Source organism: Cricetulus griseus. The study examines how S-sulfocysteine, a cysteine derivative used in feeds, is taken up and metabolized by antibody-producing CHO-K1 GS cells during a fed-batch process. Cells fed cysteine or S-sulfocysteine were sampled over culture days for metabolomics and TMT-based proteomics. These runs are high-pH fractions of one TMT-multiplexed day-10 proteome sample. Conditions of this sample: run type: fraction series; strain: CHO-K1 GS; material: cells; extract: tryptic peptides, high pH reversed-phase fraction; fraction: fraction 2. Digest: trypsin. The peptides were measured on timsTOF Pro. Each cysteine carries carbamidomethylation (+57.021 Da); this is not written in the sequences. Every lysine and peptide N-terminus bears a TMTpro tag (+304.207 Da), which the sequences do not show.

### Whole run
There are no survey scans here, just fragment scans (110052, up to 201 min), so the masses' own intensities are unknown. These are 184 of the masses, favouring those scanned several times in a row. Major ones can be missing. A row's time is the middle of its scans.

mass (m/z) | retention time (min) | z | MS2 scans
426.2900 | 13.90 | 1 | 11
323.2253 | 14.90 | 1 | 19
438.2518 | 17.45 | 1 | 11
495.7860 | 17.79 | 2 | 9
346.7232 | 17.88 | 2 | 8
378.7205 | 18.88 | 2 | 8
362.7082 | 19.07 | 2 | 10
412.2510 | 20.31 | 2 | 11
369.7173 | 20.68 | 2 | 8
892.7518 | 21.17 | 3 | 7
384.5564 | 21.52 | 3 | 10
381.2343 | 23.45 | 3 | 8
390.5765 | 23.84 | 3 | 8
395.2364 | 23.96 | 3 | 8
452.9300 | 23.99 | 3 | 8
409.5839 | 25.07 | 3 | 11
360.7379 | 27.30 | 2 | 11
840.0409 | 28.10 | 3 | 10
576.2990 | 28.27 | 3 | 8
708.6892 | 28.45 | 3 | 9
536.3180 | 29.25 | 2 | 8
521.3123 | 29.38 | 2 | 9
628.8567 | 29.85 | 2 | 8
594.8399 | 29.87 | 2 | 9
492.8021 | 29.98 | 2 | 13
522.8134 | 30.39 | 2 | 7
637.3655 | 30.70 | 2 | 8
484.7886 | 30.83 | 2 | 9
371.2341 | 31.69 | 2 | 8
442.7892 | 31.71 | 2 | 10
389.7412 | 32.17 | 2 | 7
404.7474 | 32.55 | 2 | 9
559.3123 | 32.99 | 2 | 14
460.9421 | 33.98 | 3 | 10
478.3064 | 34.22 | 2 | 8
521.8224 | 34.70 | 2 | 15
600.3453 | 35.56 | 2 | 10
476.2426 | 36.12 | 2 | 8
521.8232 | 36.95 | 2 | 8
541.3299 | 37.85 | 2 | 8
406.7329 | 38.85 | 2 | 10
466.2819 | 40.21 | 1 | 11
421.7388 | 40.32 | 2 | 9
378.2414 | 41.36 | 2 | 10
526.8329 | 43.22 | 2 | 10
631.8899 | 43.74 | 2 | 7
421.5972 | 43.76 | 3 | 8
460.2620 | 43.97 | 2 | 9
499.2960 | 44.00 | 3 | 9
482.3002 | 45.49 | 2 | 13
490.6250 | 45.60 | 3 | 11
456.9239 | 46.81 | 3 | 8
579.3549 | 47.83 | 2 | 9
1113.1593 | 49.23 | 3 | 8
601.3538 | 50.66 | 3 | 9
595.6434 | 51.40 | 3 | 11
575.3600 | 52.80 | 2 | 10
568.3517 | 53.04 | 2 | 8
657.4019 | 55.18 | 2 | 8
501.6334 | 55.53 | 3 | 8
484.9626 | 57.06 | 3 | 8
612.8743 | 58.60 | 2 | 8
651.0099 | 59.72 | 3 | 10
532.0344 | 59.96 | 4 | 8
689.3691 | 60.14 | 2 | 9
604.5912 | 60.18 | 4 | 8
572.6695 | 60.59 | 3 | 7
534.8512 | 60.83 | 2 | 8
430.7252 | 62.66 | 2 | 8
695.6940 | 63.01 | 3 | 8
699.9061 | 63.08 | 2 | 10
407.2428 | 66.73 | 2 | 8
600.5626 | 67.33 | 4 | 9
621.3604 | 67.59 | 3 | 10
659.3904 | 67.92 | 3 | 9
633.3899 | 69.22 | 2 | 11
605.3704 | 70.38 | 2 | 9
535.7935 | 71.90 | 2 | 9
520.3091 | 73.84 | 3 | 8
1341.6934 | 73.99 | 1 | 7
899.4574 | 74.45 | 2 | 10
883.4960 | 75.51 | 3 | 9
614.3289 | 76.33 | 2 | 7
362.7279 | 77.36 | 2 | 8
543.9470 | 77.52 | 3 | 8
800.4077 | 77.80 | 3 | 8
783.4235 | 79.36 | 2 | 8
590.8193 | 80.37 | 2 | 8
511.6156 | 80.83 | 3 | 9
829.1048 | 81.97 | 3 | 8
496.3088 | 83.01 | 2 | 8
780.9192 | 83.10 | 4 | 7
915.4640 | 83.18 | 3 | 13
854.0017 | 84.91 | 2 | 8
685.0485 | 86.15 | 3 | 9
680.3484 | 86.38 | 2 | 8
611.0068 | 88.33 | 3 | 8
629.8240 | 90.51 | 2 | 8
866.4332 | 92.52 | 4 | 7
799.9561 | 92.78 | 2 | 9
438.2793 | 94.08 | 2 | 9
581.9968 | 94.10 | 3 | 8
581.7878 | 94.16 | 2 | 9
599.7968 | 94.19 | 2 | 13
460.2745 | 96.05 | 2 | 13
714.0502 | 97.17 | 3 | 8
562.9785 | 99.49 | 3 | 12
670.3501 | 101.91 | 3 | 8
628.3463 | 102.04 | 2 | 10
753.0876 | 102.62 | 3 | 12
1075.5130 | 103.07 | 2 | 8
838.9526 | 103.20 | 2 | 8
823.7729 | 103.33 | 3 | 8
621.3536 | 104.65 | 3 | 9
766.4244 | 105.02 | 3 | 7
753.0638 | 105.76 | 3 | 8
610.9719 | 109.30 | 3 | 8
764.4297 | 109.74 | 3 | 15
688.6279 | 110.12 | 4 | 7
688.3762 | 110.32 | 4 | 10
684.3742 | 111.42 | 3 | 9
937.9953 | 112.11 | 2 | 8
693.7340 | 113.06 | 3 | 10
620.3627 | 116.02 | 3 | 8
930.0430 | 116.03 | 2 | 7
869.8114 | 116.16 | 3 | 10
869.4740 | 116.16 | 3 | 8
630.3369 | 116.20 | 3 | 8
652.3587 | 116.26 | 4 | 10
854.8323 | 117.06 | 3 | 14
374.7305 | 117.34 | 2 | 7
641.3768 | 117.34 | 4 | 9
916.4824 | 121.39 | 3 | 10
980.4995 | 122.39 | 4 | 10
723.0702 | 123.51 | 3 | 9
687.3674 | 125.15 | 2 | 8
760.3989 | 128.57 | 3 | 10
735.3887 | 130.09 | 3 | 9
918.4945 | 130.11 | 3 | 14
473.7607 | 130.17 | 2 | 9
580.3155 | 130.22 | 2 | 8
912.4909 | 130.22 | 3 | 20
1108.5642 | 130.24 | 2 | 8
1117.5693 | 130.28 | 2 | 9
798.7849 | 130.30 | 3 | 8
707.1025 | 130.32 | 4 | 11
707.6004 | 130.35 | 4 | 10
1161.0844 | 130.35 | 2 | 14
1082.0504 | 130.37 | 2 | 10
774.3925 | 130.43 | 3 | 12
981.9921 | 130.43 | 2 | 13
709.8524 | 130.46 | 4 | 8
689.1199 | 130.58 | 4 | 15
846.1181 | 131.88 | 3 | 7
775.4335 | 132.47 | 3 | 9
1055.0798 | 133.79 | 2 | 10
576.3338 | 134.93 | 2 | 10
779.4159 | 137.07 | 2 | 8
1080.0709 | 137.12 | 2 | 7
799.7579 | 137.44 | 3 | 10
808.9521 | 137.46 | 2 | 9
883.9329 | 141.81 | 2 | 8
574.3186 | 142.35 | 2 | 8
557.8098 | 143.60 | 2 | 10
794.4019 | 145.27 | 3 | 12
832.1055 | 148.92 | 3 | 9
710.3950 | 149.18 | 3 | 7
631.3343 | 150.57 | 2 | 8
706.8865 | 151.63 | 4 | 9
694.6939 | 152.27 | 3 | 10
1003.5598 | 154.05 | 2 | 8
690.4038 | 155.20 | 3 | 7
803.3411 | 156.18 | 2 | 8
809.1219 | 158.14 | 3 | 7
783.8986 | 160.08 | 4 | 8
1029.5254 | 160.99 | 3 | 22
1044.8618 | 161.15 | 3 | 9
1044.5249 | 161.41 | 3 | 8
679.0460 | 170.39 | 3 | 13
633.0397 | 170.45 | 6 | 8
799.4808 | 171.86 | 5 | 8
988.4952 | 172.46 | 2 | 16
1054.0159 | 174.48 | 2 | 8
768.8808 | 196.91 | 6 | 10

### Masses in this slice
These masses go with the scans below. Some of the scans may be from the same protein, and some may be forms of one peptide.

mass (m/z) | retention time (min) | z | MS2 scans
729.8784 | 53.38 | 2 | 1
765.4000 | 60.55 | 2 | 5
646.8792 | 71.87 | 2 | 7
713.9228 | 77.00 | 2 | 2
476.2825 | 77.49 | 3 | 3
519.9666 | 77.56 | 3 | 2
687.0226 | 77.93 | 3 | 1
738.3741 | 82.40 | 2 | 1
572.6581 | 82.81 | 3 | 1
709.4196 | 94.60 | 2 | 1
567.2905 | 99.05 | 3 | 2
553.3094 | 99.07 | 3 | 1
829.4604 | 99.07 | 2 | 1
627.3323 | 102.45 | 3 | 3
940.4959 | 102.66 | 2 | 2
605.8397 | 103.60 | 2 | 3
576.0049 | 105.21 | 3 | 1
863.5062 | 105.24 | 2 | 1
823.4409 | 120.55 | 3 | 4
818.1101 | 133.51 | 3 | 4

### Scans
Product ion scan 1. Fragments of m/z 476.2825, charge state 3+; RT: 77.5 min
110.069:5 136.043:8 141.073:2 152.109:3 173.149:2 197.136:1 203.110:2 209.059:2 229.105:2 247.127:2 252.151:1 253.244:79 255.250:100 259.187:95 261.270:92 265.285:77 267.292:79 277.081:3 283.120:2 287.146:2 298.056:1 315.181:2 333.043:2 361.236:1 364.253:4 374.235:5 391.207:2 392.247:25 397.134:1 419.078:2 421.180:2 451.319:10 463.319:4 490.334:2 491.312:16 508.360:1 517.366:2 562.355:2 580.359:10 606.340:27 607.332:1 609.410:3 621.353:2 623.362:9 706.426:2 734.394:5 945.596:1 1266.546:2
Match: SVDQLEK
P(correct): 0.90
Could also be: -
Source protein: RNA cytidine acetyltransferase (Nat10, G3GYY4)
Assignments:
- a1+, 364.253
- b1+, 392.247
- y1+, 451.319
- a2+, 463.319
- b2+, 491.312
- y2-H2O+, 562.355
- y2+, 580.359
- b3+, 606.340
- b4+, 734.394

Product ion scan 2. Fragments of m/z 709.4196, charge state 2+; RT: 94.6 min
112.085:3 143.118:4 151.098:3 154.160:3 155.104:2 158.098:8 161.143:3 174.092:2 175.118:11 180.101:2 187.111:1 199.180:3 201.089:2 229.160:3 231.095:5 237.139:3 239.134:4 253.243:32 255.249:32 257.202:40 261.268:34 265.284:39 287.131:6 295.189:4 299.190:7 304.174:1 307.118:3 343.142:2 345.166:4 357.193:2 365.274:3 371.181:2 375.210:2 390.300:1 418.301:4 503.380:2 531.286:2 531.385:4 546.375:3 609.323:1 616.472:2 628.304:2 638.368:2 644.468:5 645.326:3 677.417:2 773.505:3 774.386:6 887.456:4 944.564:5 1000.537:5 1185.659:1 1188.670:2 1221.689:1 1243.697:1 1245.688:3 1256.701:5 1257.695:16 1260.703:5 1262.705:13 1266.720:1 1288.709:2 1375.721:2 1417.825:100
Match: ILIENGVAER
P(correct): 0.90
Could also be: -
Source protein: RNA cytidine acetyltransferase (Nat10, G3GYY4)
Assignments:
- immonium R-NH3, 112.085
- y1+, 175.118
- y2-NH3+, 287.131
- y3-H2O+, 357.193
- a1+, 390.300
- b1+, 418.301
- a2+, 503.380
- y5+, 531.286
- b2+, 531.385
- a3+, 616.472
- y6-NH3+, 628.304
- b3+, 644.468
- y6+, 645.326
- b4+, 773.505
- y7+, 774.386
- y8+, 887.456
- b6+, 944.564
- y9+, 1000.537
- b9+, 1243.697
- precursor+, 1417.825

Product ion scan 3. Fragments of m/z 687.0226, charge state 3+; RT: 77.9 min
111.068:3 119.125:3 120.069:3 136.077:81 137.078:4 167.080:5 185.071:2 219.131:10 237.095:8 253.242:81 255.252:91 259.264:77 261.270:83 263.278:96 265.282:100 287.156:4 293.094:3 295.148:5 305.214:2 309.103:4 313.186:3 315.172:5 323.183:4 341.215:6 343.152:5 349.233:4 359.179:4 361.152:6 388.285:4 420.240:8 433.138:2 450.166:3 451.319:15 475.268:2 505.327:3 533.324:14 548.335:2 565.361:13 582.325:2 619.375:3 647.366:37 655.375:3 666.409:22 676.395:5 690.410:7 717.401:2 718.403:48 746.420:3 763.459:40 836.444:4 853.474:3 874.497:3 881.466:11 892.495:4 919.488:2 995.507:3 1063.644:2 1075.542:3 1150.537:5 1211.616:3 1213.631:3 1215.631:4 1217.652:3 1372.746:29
Match: DINAYNGDEPTNK
P(correct): 0.99
Could also be: -
Source protein: Peroxiredoxin-6 (Prdx6, A0A8C2LBB3)
Assignments:
- immonium Y, 136.077
- tag ion, 305.214
- b1+, 420.240
- y1+, 451.319
- a2+, 505.327
- b2+, 533.324
- y2-NH3+, 548.335
- y2+, 565.361
- a3+, 619.375
- b3+, 647.366
- y3+, 666.409
- a4+, 690.410
- b4+, 718.403
- y4+, 763.459
- a5+, 853.474
- y5-H2O+, 874.497
- b5+, 881.466
- y5+, 892.495
- b6+, 995.507
- b8-NH3+, 1150.537

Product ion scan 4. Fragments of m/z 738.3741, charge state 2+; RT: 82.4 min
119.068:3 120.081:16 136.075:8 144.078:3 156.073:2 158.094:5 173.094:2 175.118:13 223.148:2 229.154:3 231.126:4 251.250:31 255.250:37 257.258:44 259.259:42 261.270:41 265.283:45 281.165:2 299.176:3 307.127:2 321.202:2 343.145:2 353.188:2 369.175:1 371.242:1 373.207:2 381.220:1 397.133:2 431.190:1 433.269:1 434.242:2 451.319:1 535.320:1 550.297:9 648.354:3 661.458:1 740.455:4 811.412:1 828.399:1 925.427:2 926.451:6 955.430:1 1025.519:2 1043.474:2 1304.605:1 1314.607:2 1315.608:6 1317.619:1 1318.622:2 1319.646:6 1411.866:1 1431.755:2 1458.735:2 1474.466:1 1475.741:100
Match: QTNYDVFER
P(correct): 0.90
Could also be: -
Source protein: Small ribosomal subunit protein uS15m (Mrps15, A0A9J7GMX5)
Assignments:
- immonium F, 120.081
- immonium Y, 136.075
- y1-NH3+, 158.094
- y1+, 175.118
- b1+, 433.269
- y4+, 550.297
- b3+, 648.354
- b4+, 811.412
- b5+, 926.451
- b6+, 1025.519
- y8+, 1043.474
- precursor+, 1475.741

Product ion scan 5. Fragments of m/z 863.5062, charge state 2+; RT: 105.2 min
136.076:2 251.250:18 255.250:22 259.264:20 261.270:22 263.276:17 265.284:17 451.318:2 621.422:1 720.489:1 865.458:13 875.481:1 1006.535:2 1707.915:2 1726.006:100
Match: AIEEQMVAVK
P(correct): 0.90
Could also be: -
Source protein: RNA cytidine acetyltransferase (Nat10, G3GYY4)
Assignments:
- y1+, 451.318
- y3+, 621.422
- y4+, 720.489
- b5+, 875.481
- precursor+, 1726.006

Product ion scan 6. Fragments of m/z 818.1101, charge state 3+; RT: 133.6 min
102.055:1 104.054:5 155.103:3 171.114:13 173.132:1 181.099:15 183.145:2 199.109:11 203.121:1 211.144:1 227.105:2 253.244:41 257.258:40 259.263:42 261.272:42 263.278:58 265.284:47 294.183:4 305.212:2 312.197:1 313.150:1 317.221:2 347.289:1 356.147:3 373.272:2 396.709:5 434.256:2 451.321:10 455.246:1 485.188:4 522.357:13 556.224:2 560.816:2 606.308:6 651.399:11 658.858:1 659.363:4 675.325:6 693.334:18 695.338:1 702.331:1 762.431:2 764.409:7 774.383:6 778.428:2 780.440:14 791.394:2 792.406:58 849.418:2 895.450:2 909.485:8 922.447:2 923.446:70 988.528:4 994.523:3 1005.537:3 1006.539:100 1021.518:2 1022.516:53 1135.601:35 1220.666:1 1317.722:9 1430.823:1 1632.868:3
Match: EGDSVMVLPTIPEEEAK
P(correct): 0.99
Could also be: -
Source protein: Peroxiredoxin-6 (Prdx6, A0A8C2LBB3)
Assignments:
- immonium E, 102.055
- immonium M, 104.054
- int. PT-CO, 171.114
- int. PT-H2O, 181.099
- int. PT, 199.109
- int. LP, 211.144
- tag ion, 305.212
- int. PEE, 356.147
- b1+, 434.256
- y1+, 451.321
- y5++, 455.246
- int. PEEE, 485.188
- y2+, 522.357
- int. PEEEA, 556.224
- b3+, 606.308
- y3+, 651.399
- y9++, 659.363
- b4-H2O+, 675.325
- b4+, 693.334
- y4-H2O+, 762.431
- a5+, 764.409
- y4+, 780.440
- b5+, 792.406
- a6+, 895.450
- y5+, 909.485
- b6+, 923.446
- y6-H2O+, 988.528
- a7+, 994.523
- y6+, 1006.539
- b7+, 1022.516
- b8+, 1135.601
- y8+, 1220.666
- y9+, 1317.722

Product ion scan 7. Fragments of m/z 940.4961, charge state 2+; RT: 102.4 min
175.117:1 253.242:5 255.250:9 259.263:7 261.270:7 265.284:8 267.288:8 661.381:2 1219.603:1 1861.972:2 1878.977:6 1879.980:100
Match: GDLAPNFEANTTIGR
P(correct): 0.60
Could also be: -
Source protein: Peroxiredoxin-6 (Prdx6, A0A8C2LBB3), if the peptide is right
Assignments:
- y1+, 175.117
- b4+, 661.381
- y11+, 1219.603
- precursor+, 1879.980

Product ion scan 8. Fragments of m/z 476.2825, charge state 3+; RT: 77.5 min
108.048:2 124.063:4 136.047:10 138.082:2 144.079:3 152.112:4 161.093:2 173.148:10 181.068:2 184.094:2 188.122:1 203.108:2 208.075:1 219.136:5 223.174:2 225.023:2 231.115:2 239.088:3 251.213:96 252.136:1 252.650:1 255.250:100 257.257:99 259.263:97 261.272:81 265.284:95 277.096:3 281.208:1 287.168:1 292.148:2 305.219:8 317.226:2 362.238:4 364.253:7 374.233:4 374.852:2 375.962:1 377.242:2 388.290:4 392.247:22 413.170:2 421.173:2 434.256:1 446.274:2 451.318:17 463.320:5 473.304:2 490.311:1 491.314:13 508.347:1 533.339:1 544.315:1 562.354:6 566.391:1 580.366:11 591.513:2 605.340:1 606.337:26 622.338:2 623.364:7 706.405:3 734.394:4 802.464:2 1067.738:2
The same precursor as scan 1 and at about the same time. The peaks in common include that scan's b1+, b2+, b3+, b4+, y1+ and y2+.
Match: SVDQLEK
P(correct): 0.90
Could also be: -
Source protein: RNA cytidine acetyltransferase (Nat10, G3GYY4)
Assignments:
- a1+, 364.253
- b1+, 392.247
- y1+, 451.318
- a2+, 463.320
- b2-H2O+, 473.304
- b2+, 491.314
- y2-H2O+, 562.354
- y2+, 580.366
- b3+, 606.337
- a4+, 706.405
- b4+, 734.394

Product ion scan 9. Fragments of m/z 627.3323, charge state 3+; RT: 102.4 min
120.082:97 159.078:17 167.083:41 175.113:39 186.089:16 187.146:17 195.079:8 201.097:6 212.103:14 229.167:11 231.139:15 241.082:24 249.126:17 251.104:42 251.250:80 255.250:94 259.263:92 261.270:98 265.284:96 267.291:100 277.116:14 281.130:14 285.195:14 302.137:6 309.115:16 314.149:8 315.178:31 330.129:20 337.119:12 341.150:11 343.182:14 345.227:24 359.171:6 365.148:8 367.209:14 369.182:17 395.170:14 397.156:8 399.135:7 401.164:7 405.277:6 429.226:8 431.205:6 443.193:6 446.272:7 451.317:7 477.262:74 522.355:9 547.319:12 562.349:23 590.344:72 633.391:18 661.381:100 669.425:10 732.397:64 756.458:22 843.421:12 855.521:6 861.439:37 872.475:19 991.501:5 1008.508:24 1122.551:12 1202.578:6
Match: GDLAPNFEANTTIGR
P(correct): 0.99
Could also be: -
Source protein: Peroxiredoxin-6 (Prdx6, A0A8C2LBB3)
Assignments:
- immonium F, 120.082
- y3+, 345.227
- int. PNF, 359.171
- y4+, 446.272
- b2+, 477.262
- y5+, 547.319
- a3+, 562.349
- b3+, 590.344
- a4+, 633.391
- b4+, 661.381
- y7+, 732.397
- y8+, 861.439
- b6+, 872.475
- y9+, 1008.508
- y10+, 1122.551

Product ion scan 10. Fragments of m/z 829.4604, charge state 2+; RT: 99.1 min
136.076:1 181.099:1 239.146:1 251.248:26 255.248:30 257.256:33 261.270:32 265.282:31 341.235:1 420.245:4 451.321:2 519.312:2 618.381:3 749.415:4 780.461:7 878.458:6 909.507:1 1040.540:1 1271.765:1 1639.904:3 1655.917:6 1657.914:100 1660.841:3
Match: DVVMEPTMK
P(correct): 0.90
Could also be: -
Source protein: RNA cytidine acetyltransferase (Nat10, G3GYY4)
Assignments:
- b1+, 420.245
- y1+, 451.321
- b2+, 519.312
- b3+, 618.381
- b4+, 749.415
- y4+, 780.461
- b5+, 878.458
- y5+, 909.507
- y6+, 1040.540
- precursor+, 1657.914

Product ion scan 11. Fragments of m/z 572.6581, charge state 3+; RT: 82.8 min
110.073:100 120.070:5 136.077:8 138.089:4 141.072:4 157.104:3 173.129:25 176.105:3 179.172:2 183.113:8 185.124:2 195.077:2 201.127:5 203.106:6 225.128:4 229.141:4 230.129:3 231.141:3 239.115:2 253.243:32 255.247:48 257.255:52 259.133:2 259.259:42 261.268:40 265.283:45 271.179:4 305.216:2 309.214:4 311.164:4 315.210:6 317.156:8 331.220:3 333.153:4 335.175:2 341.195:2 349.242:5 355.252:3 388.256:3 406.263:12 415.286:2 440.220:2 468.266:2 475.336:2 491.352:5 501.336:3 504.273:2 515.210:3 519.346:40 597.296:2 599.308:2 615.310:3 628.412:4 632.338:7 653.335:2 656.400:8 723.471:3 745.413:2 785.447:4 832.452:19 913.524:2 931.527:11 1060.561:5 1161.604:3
Match: TLHEVSLQESIR
P(correct): 0.99
Could also be: -
Source protein: RNA cytidine acetyltransferase (Nat10, G3GYY4)
Assignments:
- immonium H, 110.073
- y2-NH3+, 271.179
- tag ion, 305.216
- b1+, 406.263
- a2+, 491.352
- b2-H2O+, 501.336
- y4+, 504.273
- b2+, 519.346
- y10++, 599.308
- y5-NH3+, 615.310
- a3+, 628.412
- y5+, 632.338
- b3+, 656.400
- y6+, 745.413
- b4+, 785.447
- y7+, 832.452
- y8-H2O+, 913.524
- y8+, 931.527
- y9+, 1060.561

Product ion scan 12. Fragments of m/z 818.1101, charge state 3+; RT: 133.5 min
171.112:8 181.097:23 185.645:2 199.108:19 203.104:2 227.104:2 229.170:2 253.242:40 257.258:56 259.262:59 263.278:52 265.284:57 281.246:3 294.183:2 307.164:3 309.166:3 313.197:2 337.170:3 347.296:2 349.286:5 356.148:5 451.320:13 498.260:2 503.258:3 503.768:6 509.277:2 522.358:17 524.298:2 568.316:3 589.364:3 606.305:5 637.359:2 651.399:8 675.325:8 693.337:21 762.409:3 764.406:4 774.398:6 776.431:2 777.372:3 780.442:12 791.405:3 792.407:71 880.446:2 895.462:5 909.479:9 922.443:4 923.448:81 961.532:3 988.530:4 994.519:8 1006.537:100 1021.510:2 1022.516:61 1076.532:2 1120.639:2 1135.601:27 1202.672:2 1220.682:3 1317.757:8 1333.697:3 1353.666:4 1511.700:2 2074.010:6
Same precursor as scan 6 and at about the same time. The peaks in common include scan 6's b7+, b8+, y1+, y2+, y3+, y4+, y5+ and y6+.
Match: EGDSVMVLPTIPEEEAK
P(correct): 0.99
Could also be: -
Source protein: Peroxiredoxin-6 (Prdx6, A0A8C2LBB3)
Assignments:
- int. PT-CO, 171.112
- int. PT-H2O, 181.097
- int. PT, 199.108
- int. PE, 227.104
- int. PEE, 356.148
- y1+, 451.320
- y6++, 503.768
- y2+, 522.358
- b3+, 606.305
- y3+, 651.399
- b4-H2O+, 675.325
- b4+, 693.337
- a5+, 764.406
- b5-H2O+, 774.398
- y4+, 780.442
- b5+, 792.407
- y5+, 909.479
- b6+, 923.448
- y6-H2O+, 988.530
- a7+, 994.519
- y6+, 1006.537
- b7+, 1022.516
- b8+, 1135.601
- b10+, 1333.697

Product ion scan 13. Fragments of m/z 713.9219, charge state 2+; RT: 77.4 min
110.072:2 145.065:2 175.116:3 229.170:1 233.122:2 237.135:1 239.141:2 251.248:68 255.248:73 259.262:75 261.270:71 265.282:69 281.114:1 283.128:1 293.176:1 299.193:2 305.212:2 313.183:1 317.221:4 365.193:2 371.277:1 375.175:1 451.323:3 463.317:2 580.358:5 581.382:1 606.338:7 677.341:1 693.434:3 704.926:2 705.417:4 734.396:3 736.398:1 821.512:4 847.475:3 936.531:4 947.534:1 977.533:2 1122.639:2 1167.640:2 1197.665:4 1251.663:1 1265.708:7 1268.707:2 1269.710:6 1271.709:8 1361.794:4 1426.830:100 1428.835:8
The same neutral mass as scan 1, at another charge and at about the same time. Recurring here: scan 1's b3+, b4+, y1+ and y2+.
Match: SVDQLEK
P(correct): 0.90
Could also be: -
Source protein: RNA cytidine acetyltransferase (Nat10, G3GYY4)
Assignments:
- tag ion, 305.212
- y1+, 451.323
- a2+, 463.317
- y2+, 580.358
- b3+, 606.338
- y3+, 693.434
- precursor-H2O++, 704.926
- precursor-NH3++, 705.417
- b4+, 734.396
- y4+, 821.512
- b5+, 847.475
- y5+, 936.531
- precursor+, 1426.830

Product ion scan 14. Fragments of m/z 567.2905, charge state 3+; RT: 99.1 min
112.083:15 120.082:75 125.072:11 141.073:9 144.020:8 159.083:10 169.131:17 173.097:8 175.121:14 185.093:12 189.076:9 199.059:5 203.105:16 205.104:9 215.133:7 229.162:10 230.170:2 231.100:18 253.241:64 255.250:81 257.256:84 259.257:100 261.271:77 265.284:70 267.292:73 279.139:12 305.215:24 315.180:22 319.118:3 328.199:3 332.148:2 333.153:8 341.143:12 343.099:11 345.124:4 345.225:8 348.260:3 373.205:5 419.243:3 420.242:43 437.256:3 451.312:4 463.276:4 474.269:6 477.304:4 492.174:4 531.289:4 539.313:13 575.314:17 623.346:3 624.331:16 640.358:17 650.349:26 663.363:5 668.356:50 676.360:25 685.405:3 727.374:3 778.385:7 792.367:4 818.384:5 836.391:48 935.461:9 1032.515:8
Match: DFTPVCTTELGR
P(correct): 0.99
Could also be: -
Source protein: Peroxiredoxin-6 (Prdx6, A0A8C2LBB3)
Assignments:
- immonium F, 120.082
- y1+, 175.121
- tag ion, 305.215
- y3-NH3+, 328.199
- int. TTE, 332.148
- y3+, 345.225
- b1+, 420.242
- y4+, 474.269
- int. CTTE, 492.174
- a2+, 539.313
- y5+, 575.314
- a3+, 640.358
- b3-H2O+, 650.349
- b3+, 668.356
- y6+, 676.360
- y7-H2O+, 818.384
- y7+, 836.391
- y8+, 935.461
- y9+, 1032.515

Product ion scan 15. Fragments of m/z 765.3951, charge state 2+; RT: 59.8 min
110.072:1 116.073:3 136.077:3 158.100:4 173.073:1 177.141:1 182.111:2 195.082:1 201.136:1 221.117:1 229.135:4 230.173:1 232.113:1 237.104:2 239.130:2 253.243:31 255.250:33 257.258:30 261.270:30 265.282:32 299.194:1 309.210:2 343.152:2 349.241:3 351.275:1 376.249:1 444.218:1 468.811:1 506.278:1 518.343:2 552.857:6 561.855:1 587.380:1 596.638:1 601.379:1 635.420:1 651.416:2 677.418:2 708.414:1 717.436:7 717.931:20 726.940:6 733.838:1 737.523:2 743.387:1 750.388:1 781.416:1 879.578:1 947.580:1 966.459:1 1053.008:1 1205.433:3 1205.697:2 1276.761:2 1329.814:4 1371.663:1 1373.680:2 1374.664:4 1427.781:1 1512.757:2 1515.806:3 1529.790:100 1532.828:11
Match: ASTINGYEGTGR
P(correct): 0.45
Could also be: -
Source protein: RNA cytidine acetyltransferase (Nat10, G3GYY4), if the peptide is right
Assignments:
- immonium Y, 136.077
- b1+, 376.249
- b4+, 677.418
- y9+, 966.459
- precursor+, 1529.790

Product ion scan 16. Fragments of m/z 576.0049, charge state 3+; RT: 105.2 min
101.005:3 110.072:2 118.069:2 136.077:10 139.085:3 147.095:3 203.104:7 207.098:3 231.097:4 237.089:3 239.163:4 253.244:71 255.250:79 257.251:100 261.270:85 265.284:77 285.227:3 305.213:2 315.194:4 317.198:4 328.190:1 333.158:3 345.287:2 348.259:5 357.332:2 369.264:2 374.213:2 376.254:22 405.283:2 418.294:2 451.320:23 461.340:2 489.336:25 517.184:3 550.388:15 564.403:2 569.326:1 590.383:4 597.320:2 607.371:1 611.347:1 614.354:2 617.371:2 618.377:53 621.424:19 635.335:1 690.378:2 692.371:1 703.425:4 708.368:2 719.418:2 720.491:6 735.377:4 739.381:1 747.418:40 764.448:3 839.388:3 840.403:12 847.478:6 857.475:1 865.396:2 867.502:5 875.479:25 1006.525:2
The same neutral mass as scan 5, at another charge and at about the same time. Recurring here: that scan's b5+, y1+, y3+ and y4+.
Match: AIEEQMVAVK
P(correct): 0.99
Could also be: -
Source protein: RNA cytidine acetyltransferase (Nat10, G3GYY4)
Assignments:
- tag ion, 305.213
- a1+, 348.259
- b1+, 376.254
- y1+, 451.320
- a2+, 461.340
- b2+, 489.336
- y2+, 550.388
- a3+, 590.383
- b3+, 618.377
- y3+, 621.424
- y4+, 720.491
- b4+, 747.418
- a5+, 847.478
- b5-H2O+, 857.475
- b5+, 875.479
- b6+, 1006.525

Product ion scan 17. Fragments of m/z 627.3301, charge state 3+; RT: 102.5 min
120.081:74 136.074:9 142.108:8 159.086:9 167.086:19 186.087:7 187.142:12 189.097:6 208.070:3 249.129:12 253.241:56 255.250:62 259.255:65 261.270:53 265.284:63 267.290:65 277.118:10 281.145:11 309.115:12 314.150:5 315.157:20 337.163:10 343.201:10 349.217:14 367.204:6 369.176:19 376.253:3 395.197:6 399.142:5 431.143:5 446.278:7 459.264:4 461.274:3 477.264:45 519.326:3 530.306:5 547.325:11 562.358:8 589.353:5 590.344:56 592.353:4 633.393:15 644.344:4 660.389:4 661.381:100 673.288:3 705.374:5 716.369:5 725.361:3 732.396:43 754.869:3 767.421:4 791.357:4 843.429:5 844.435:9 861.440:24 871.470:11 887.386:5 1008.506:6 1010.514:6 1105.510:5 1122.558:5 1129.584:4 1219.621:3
Same precursor as scan 9 and at about the same time. Recurring here: that scan's b2+, b3+, b4+, y7+, y8+, y9+ and y10+.
Match: GDLAPNFEANTTIGR
P(correct): 0.99
Could also be: -
Source protein: Peroxiredoxin-6 (Prdx6, A0A8C2LBB3)
Assignments:
- immonium F, 120.081
- b2+, 477.264
- b3+, 590.344
- b4+, 661.381
- int. PNFEAN, 673.288
- y7+, 732.396
- y8-H2O+, 843.429
- y8+, 861.440
- y9+, 1008.506
- y10+, 1122.558
- b9+, 1219.621

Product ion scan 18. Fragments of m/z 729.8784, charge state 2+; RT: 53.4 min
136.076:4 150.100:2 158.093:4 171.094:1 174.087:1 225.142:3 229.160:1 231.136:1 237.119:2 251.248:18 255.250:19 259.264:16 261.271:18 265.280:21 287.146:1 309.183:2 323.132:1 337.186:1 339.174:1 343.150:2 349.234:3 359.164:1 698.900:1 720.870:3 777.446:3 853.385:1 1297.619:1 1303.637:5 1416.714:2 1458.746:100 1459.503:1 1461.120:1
Match: STINGYEGTGR
P(correct): 0.60
Could also be: -
Source protein: RNA cytidine acetyltransferase (Nat10, G3GYY4), if the peptide is right
Assignments:
- immonium Y, 136.076
- y1-NH3+, 158.093
- precursor-H2O++, 720.870
- b5+, 777.446
- y8+, 853.385
- precursor+, 1458.746

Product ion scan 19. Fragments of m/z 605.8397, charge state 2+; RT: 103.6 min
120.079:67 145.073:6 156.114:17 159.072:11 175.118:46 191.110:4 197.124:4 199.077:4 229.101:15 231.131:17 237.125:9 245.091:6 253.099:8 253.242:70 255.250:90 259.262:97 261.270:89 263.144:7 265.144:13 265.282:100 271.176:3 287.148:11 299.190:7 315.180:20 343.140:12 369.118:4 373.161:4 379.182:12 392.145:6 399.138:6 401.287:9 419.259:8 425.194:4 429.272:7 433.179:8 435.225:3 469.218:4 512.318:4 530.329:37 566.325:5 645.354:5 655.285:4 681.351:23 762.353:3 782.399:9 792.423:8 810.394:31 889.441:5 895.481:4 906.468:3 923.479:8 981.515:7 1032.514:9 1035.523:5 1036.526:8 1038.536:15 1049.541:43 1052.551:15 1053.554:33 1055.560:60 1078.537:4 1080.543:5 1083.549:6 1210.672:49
Match: NFDEILR
P(correct): 0.99
Could also be: -
Source protein: Peroxiredoxin-6 (Prdx6, A0A8C2LBB3)
Assignments:
- immonium F, 120.079
- y1+, 175.118
- y2-NH3+, 271.176
- int. FDE, 392.145
- y3+, 401.287
- b1+, 419.259
- y4-H2O+, 512.318
- y4+, 530.329
- b2+, 566.325
- y5+, 645.354
- b3+, 681.351
- a4+, 782.399
- y6+, 792.423
- b4+, 810.394
- a5+, 895.481
- b5+, 923.479
- precursor+, 1210.672

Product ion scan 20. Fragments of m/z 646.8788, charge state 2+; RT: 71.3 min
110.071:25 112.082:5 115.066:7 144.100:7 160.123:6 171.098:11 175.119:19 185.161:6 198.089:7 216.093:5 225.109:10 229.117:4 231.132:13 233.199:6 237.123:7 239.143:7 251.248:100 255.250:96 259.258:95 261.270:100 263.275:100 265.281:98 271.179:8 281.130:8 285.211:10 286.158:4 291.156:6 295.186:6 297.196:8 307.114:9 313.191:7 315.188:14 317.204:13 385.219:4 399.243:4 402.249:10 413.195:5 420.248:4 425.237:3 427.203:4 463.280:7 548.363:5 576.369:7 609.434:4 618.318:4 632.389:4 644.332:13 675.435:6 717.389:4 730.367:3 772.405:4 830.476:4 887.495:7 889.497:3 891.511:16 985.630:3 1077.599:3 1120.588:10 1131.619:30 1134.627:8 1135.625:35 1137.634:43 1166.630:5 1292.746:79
Match: TGLVTDVQR
P(correct): 0.90
Could also be: -
Source protein: BUD13 homolog (I79_019553, G3I7Q6)
Assignments:
- y1+, 175.119
- y3-NH3+, 385.219
- y3+, 402.249
- b2+, 463.280
- b3+, 576.369
- y5+, 618.318
- b4+, 675.435
- y6+, 717.389
- y7+, 830.476
- y8+, 887.495
- b6+, 891.511
- precursor+, 1292.746

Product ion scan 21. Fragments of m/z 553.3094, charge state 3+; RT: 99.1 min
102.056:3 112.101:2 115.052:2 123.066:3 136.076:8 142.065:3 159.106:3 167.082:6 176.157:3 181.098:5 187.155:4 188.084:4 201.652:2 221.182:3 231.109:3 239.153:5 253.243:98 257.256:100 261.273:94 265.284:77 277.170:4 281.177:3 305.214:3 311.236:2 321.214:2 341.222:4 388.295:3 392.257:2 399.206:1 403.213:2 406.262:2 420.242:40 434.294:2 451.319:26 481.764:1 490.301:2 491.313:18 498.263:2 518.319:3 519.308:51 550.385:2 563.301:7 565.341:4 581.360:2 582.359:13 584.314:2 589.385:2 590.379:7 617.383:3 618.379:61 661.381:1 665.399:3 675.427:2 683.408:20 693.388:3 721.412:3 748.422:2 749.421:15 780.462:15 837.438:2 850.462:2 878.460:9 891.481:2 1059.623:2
The same neutral mass as scan 10, in a different charge state and at about the same time. Recurring here: that scan's b1+, b2+, b3+, b4+, b5+, y1+ and y4+.
Match: DVVMEPTMK
P(correct): 0.99
Could also be: -
Source protein: RNA cytidine acetyltransferase (Nat10, G3GYY4)
Assignments:
- immonium E, 102.056
- tag ion, 305.214
- b1+, 420.242
- y1-NH3+, 434.294
- y1+, 451.319
- a2+, 491.313
- b2+, 519.308
- y2+, 582.359
- a3+, 590.379
- b3+, 618.379
- y3-H2O+, 665.399
- y3+, 683.408
- b4+, 749.421
- y4+, 780.462
- a5+, 850.462
- b5+, 878.460

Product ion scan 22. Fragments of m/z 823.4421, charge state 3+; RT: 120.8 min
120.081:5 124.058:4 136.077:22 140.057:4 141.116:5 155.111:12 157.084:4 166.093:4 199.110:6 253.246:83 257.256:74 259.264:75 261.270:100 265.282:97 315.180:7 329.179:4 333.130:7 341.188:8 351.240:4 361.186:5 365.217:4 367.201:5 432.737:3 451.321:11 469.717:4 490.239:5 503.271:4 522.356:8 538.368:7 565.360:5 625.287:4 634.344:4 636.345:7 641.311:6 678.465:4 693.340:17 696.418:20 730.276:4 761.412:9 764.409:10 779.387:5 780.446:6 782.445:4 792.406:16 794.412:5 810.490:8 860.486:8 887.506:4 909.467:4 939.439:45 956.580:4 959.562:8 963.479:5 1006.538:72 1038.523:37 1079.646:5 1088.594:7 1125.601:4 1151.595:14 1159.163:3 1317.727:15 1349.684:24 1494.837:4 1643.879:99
Compared with scan 6, the neutral mass is about 16.00 Da heavier. Recurring here: scan 6's b4+, b5+, y1+, y2+, y4+, y6+ and y9+. Shifted by that mass: that scan's b6+ to 939.439, b7+ to 1038.523, b8+ to 1151.595.
Match: EGDSVM[Oxidation]VLPTIPEEEAK
P(correct): 0.99
Could also be: -
Source protein: Peroxiredoxin-6 (Prdx6, A0A8C2LBB3)
Assignments:
- y1+, 451.321
- y2+, 522.356
- b4+, 693.340
- a5+, 764.409
- y4+, 780.446
- b5+, 792.406
- b6+, 939.439
- y6+, 1006.538
- b7+, 1038.523
- b8+, 1151.595
- y9+, 1317.727
- b10+, 1349.684

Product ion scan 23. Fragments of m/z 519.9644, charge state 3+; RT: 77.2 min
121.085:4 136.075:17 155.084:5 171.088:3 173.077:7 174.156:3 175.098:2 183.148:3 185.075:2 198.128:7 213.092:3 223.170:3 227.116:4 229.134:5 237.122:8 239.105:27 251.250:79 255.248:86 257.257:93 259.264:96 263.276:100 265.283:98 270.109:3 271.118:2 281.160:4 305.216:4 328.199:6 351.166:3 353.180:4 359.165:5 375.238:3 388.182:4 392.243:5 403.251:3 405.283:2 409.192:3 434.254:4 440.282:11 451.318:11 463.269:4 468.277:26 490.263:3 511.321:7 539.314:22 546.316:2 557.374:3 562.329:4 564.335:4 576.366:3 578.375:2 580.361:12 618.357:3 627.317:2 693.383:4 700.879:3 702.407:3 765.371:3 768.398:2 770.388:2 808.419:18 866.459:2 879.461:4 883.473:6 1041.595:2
Match: YAPGDAVEK
P(correct): 0.99
Could also be: -
Source protein: RNA cytidine acetyltransferase (Nat10, G3GYY4)
Assignments:
- immonium Y, 136.075
- tag ion, 305.216
- a1+, 440.282
- y1+, 451.318
- b1+, 468.277
- a2+, 511.321
- b2+, 539.314
- y2+, 580.361
- b3-H2O+, 618.357
- b4+, 693.383
- b5+, 808.419
- b6+, 879.461

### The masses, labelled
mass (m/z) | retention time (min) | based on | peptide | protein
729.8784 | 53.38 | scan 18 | STINGYEGTGR (uncertain) | Nat10, if the peptide is right
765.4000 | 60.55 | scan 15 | ASTINGYEGTGR (only a guess) | Nat10, if the peptide is right
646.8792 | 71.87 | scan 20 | TGLVTDVQR | BUD13 homolog (G3I7Q6)
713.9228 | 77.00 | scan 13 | SVDQLEK | Nat10
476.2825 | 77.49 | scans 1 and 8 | SVDQLEK | Nat10
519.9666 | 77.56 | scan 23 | YAPGDAVEK | Nat10
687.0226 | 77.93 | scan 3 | DINAYNGDEPTNK | Prdx6
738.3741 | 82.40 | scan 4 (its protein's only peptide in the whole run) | QTNYDVFER | Mrps15 (rests on one peptide)
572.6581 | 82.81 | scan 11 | TLHEVSLQESIR | Nat10
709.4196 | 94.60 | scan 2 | ILIENGVAER | Nat10
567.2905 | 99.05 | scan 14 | DFTPVCTTELGR | Prdx6
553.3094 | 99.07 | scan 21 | DVVMEPTMK | Nat10
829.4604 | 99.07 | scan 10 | DVVMEPTMK | Nat10
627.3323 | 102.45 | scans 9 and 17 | GDLAPNFEANTTIGR | Prdx6
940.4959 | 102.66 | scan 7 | GDLAPNFEANTTIGR (uncertain) | Prdx6, if the peptide is right
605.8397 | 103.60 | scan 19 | NFDEILR | Prdx6
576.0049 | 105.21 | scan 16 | AIEEQMVAVK | Nat10
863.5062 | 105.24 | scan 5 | AIEEQMVAVK | Nat10
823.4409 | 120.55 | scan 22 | EGDSVM[Oxidation]VLPTIPEEEAK | Prdx6
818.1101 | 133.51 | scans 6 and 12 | EGDSVMVLPTIPEEEAK | Prdx6

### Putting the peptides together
- Scans 1, 2, 5, 8, 10, 11, 13, 16, 21 and 23: 6 peptides of RNA cytidine acetyltransferase (Nat10, G3GYY4). These scans cover residues 12-21, 459-479, 876-882 and 913-931 of its 1025 residues. Scans 15 and 18 may belong here too.
- Scans 3, 6, 9, 12, 14, 17, 19 and 22: 5 peptides of Peroxiredoxin-6 (Prdx6, A0A8C2LBB3). These scans cover residues 8-22, 42-53, 85-97, 156-162 and 183-199 of its 224 residues. Scan 7 may belong here too.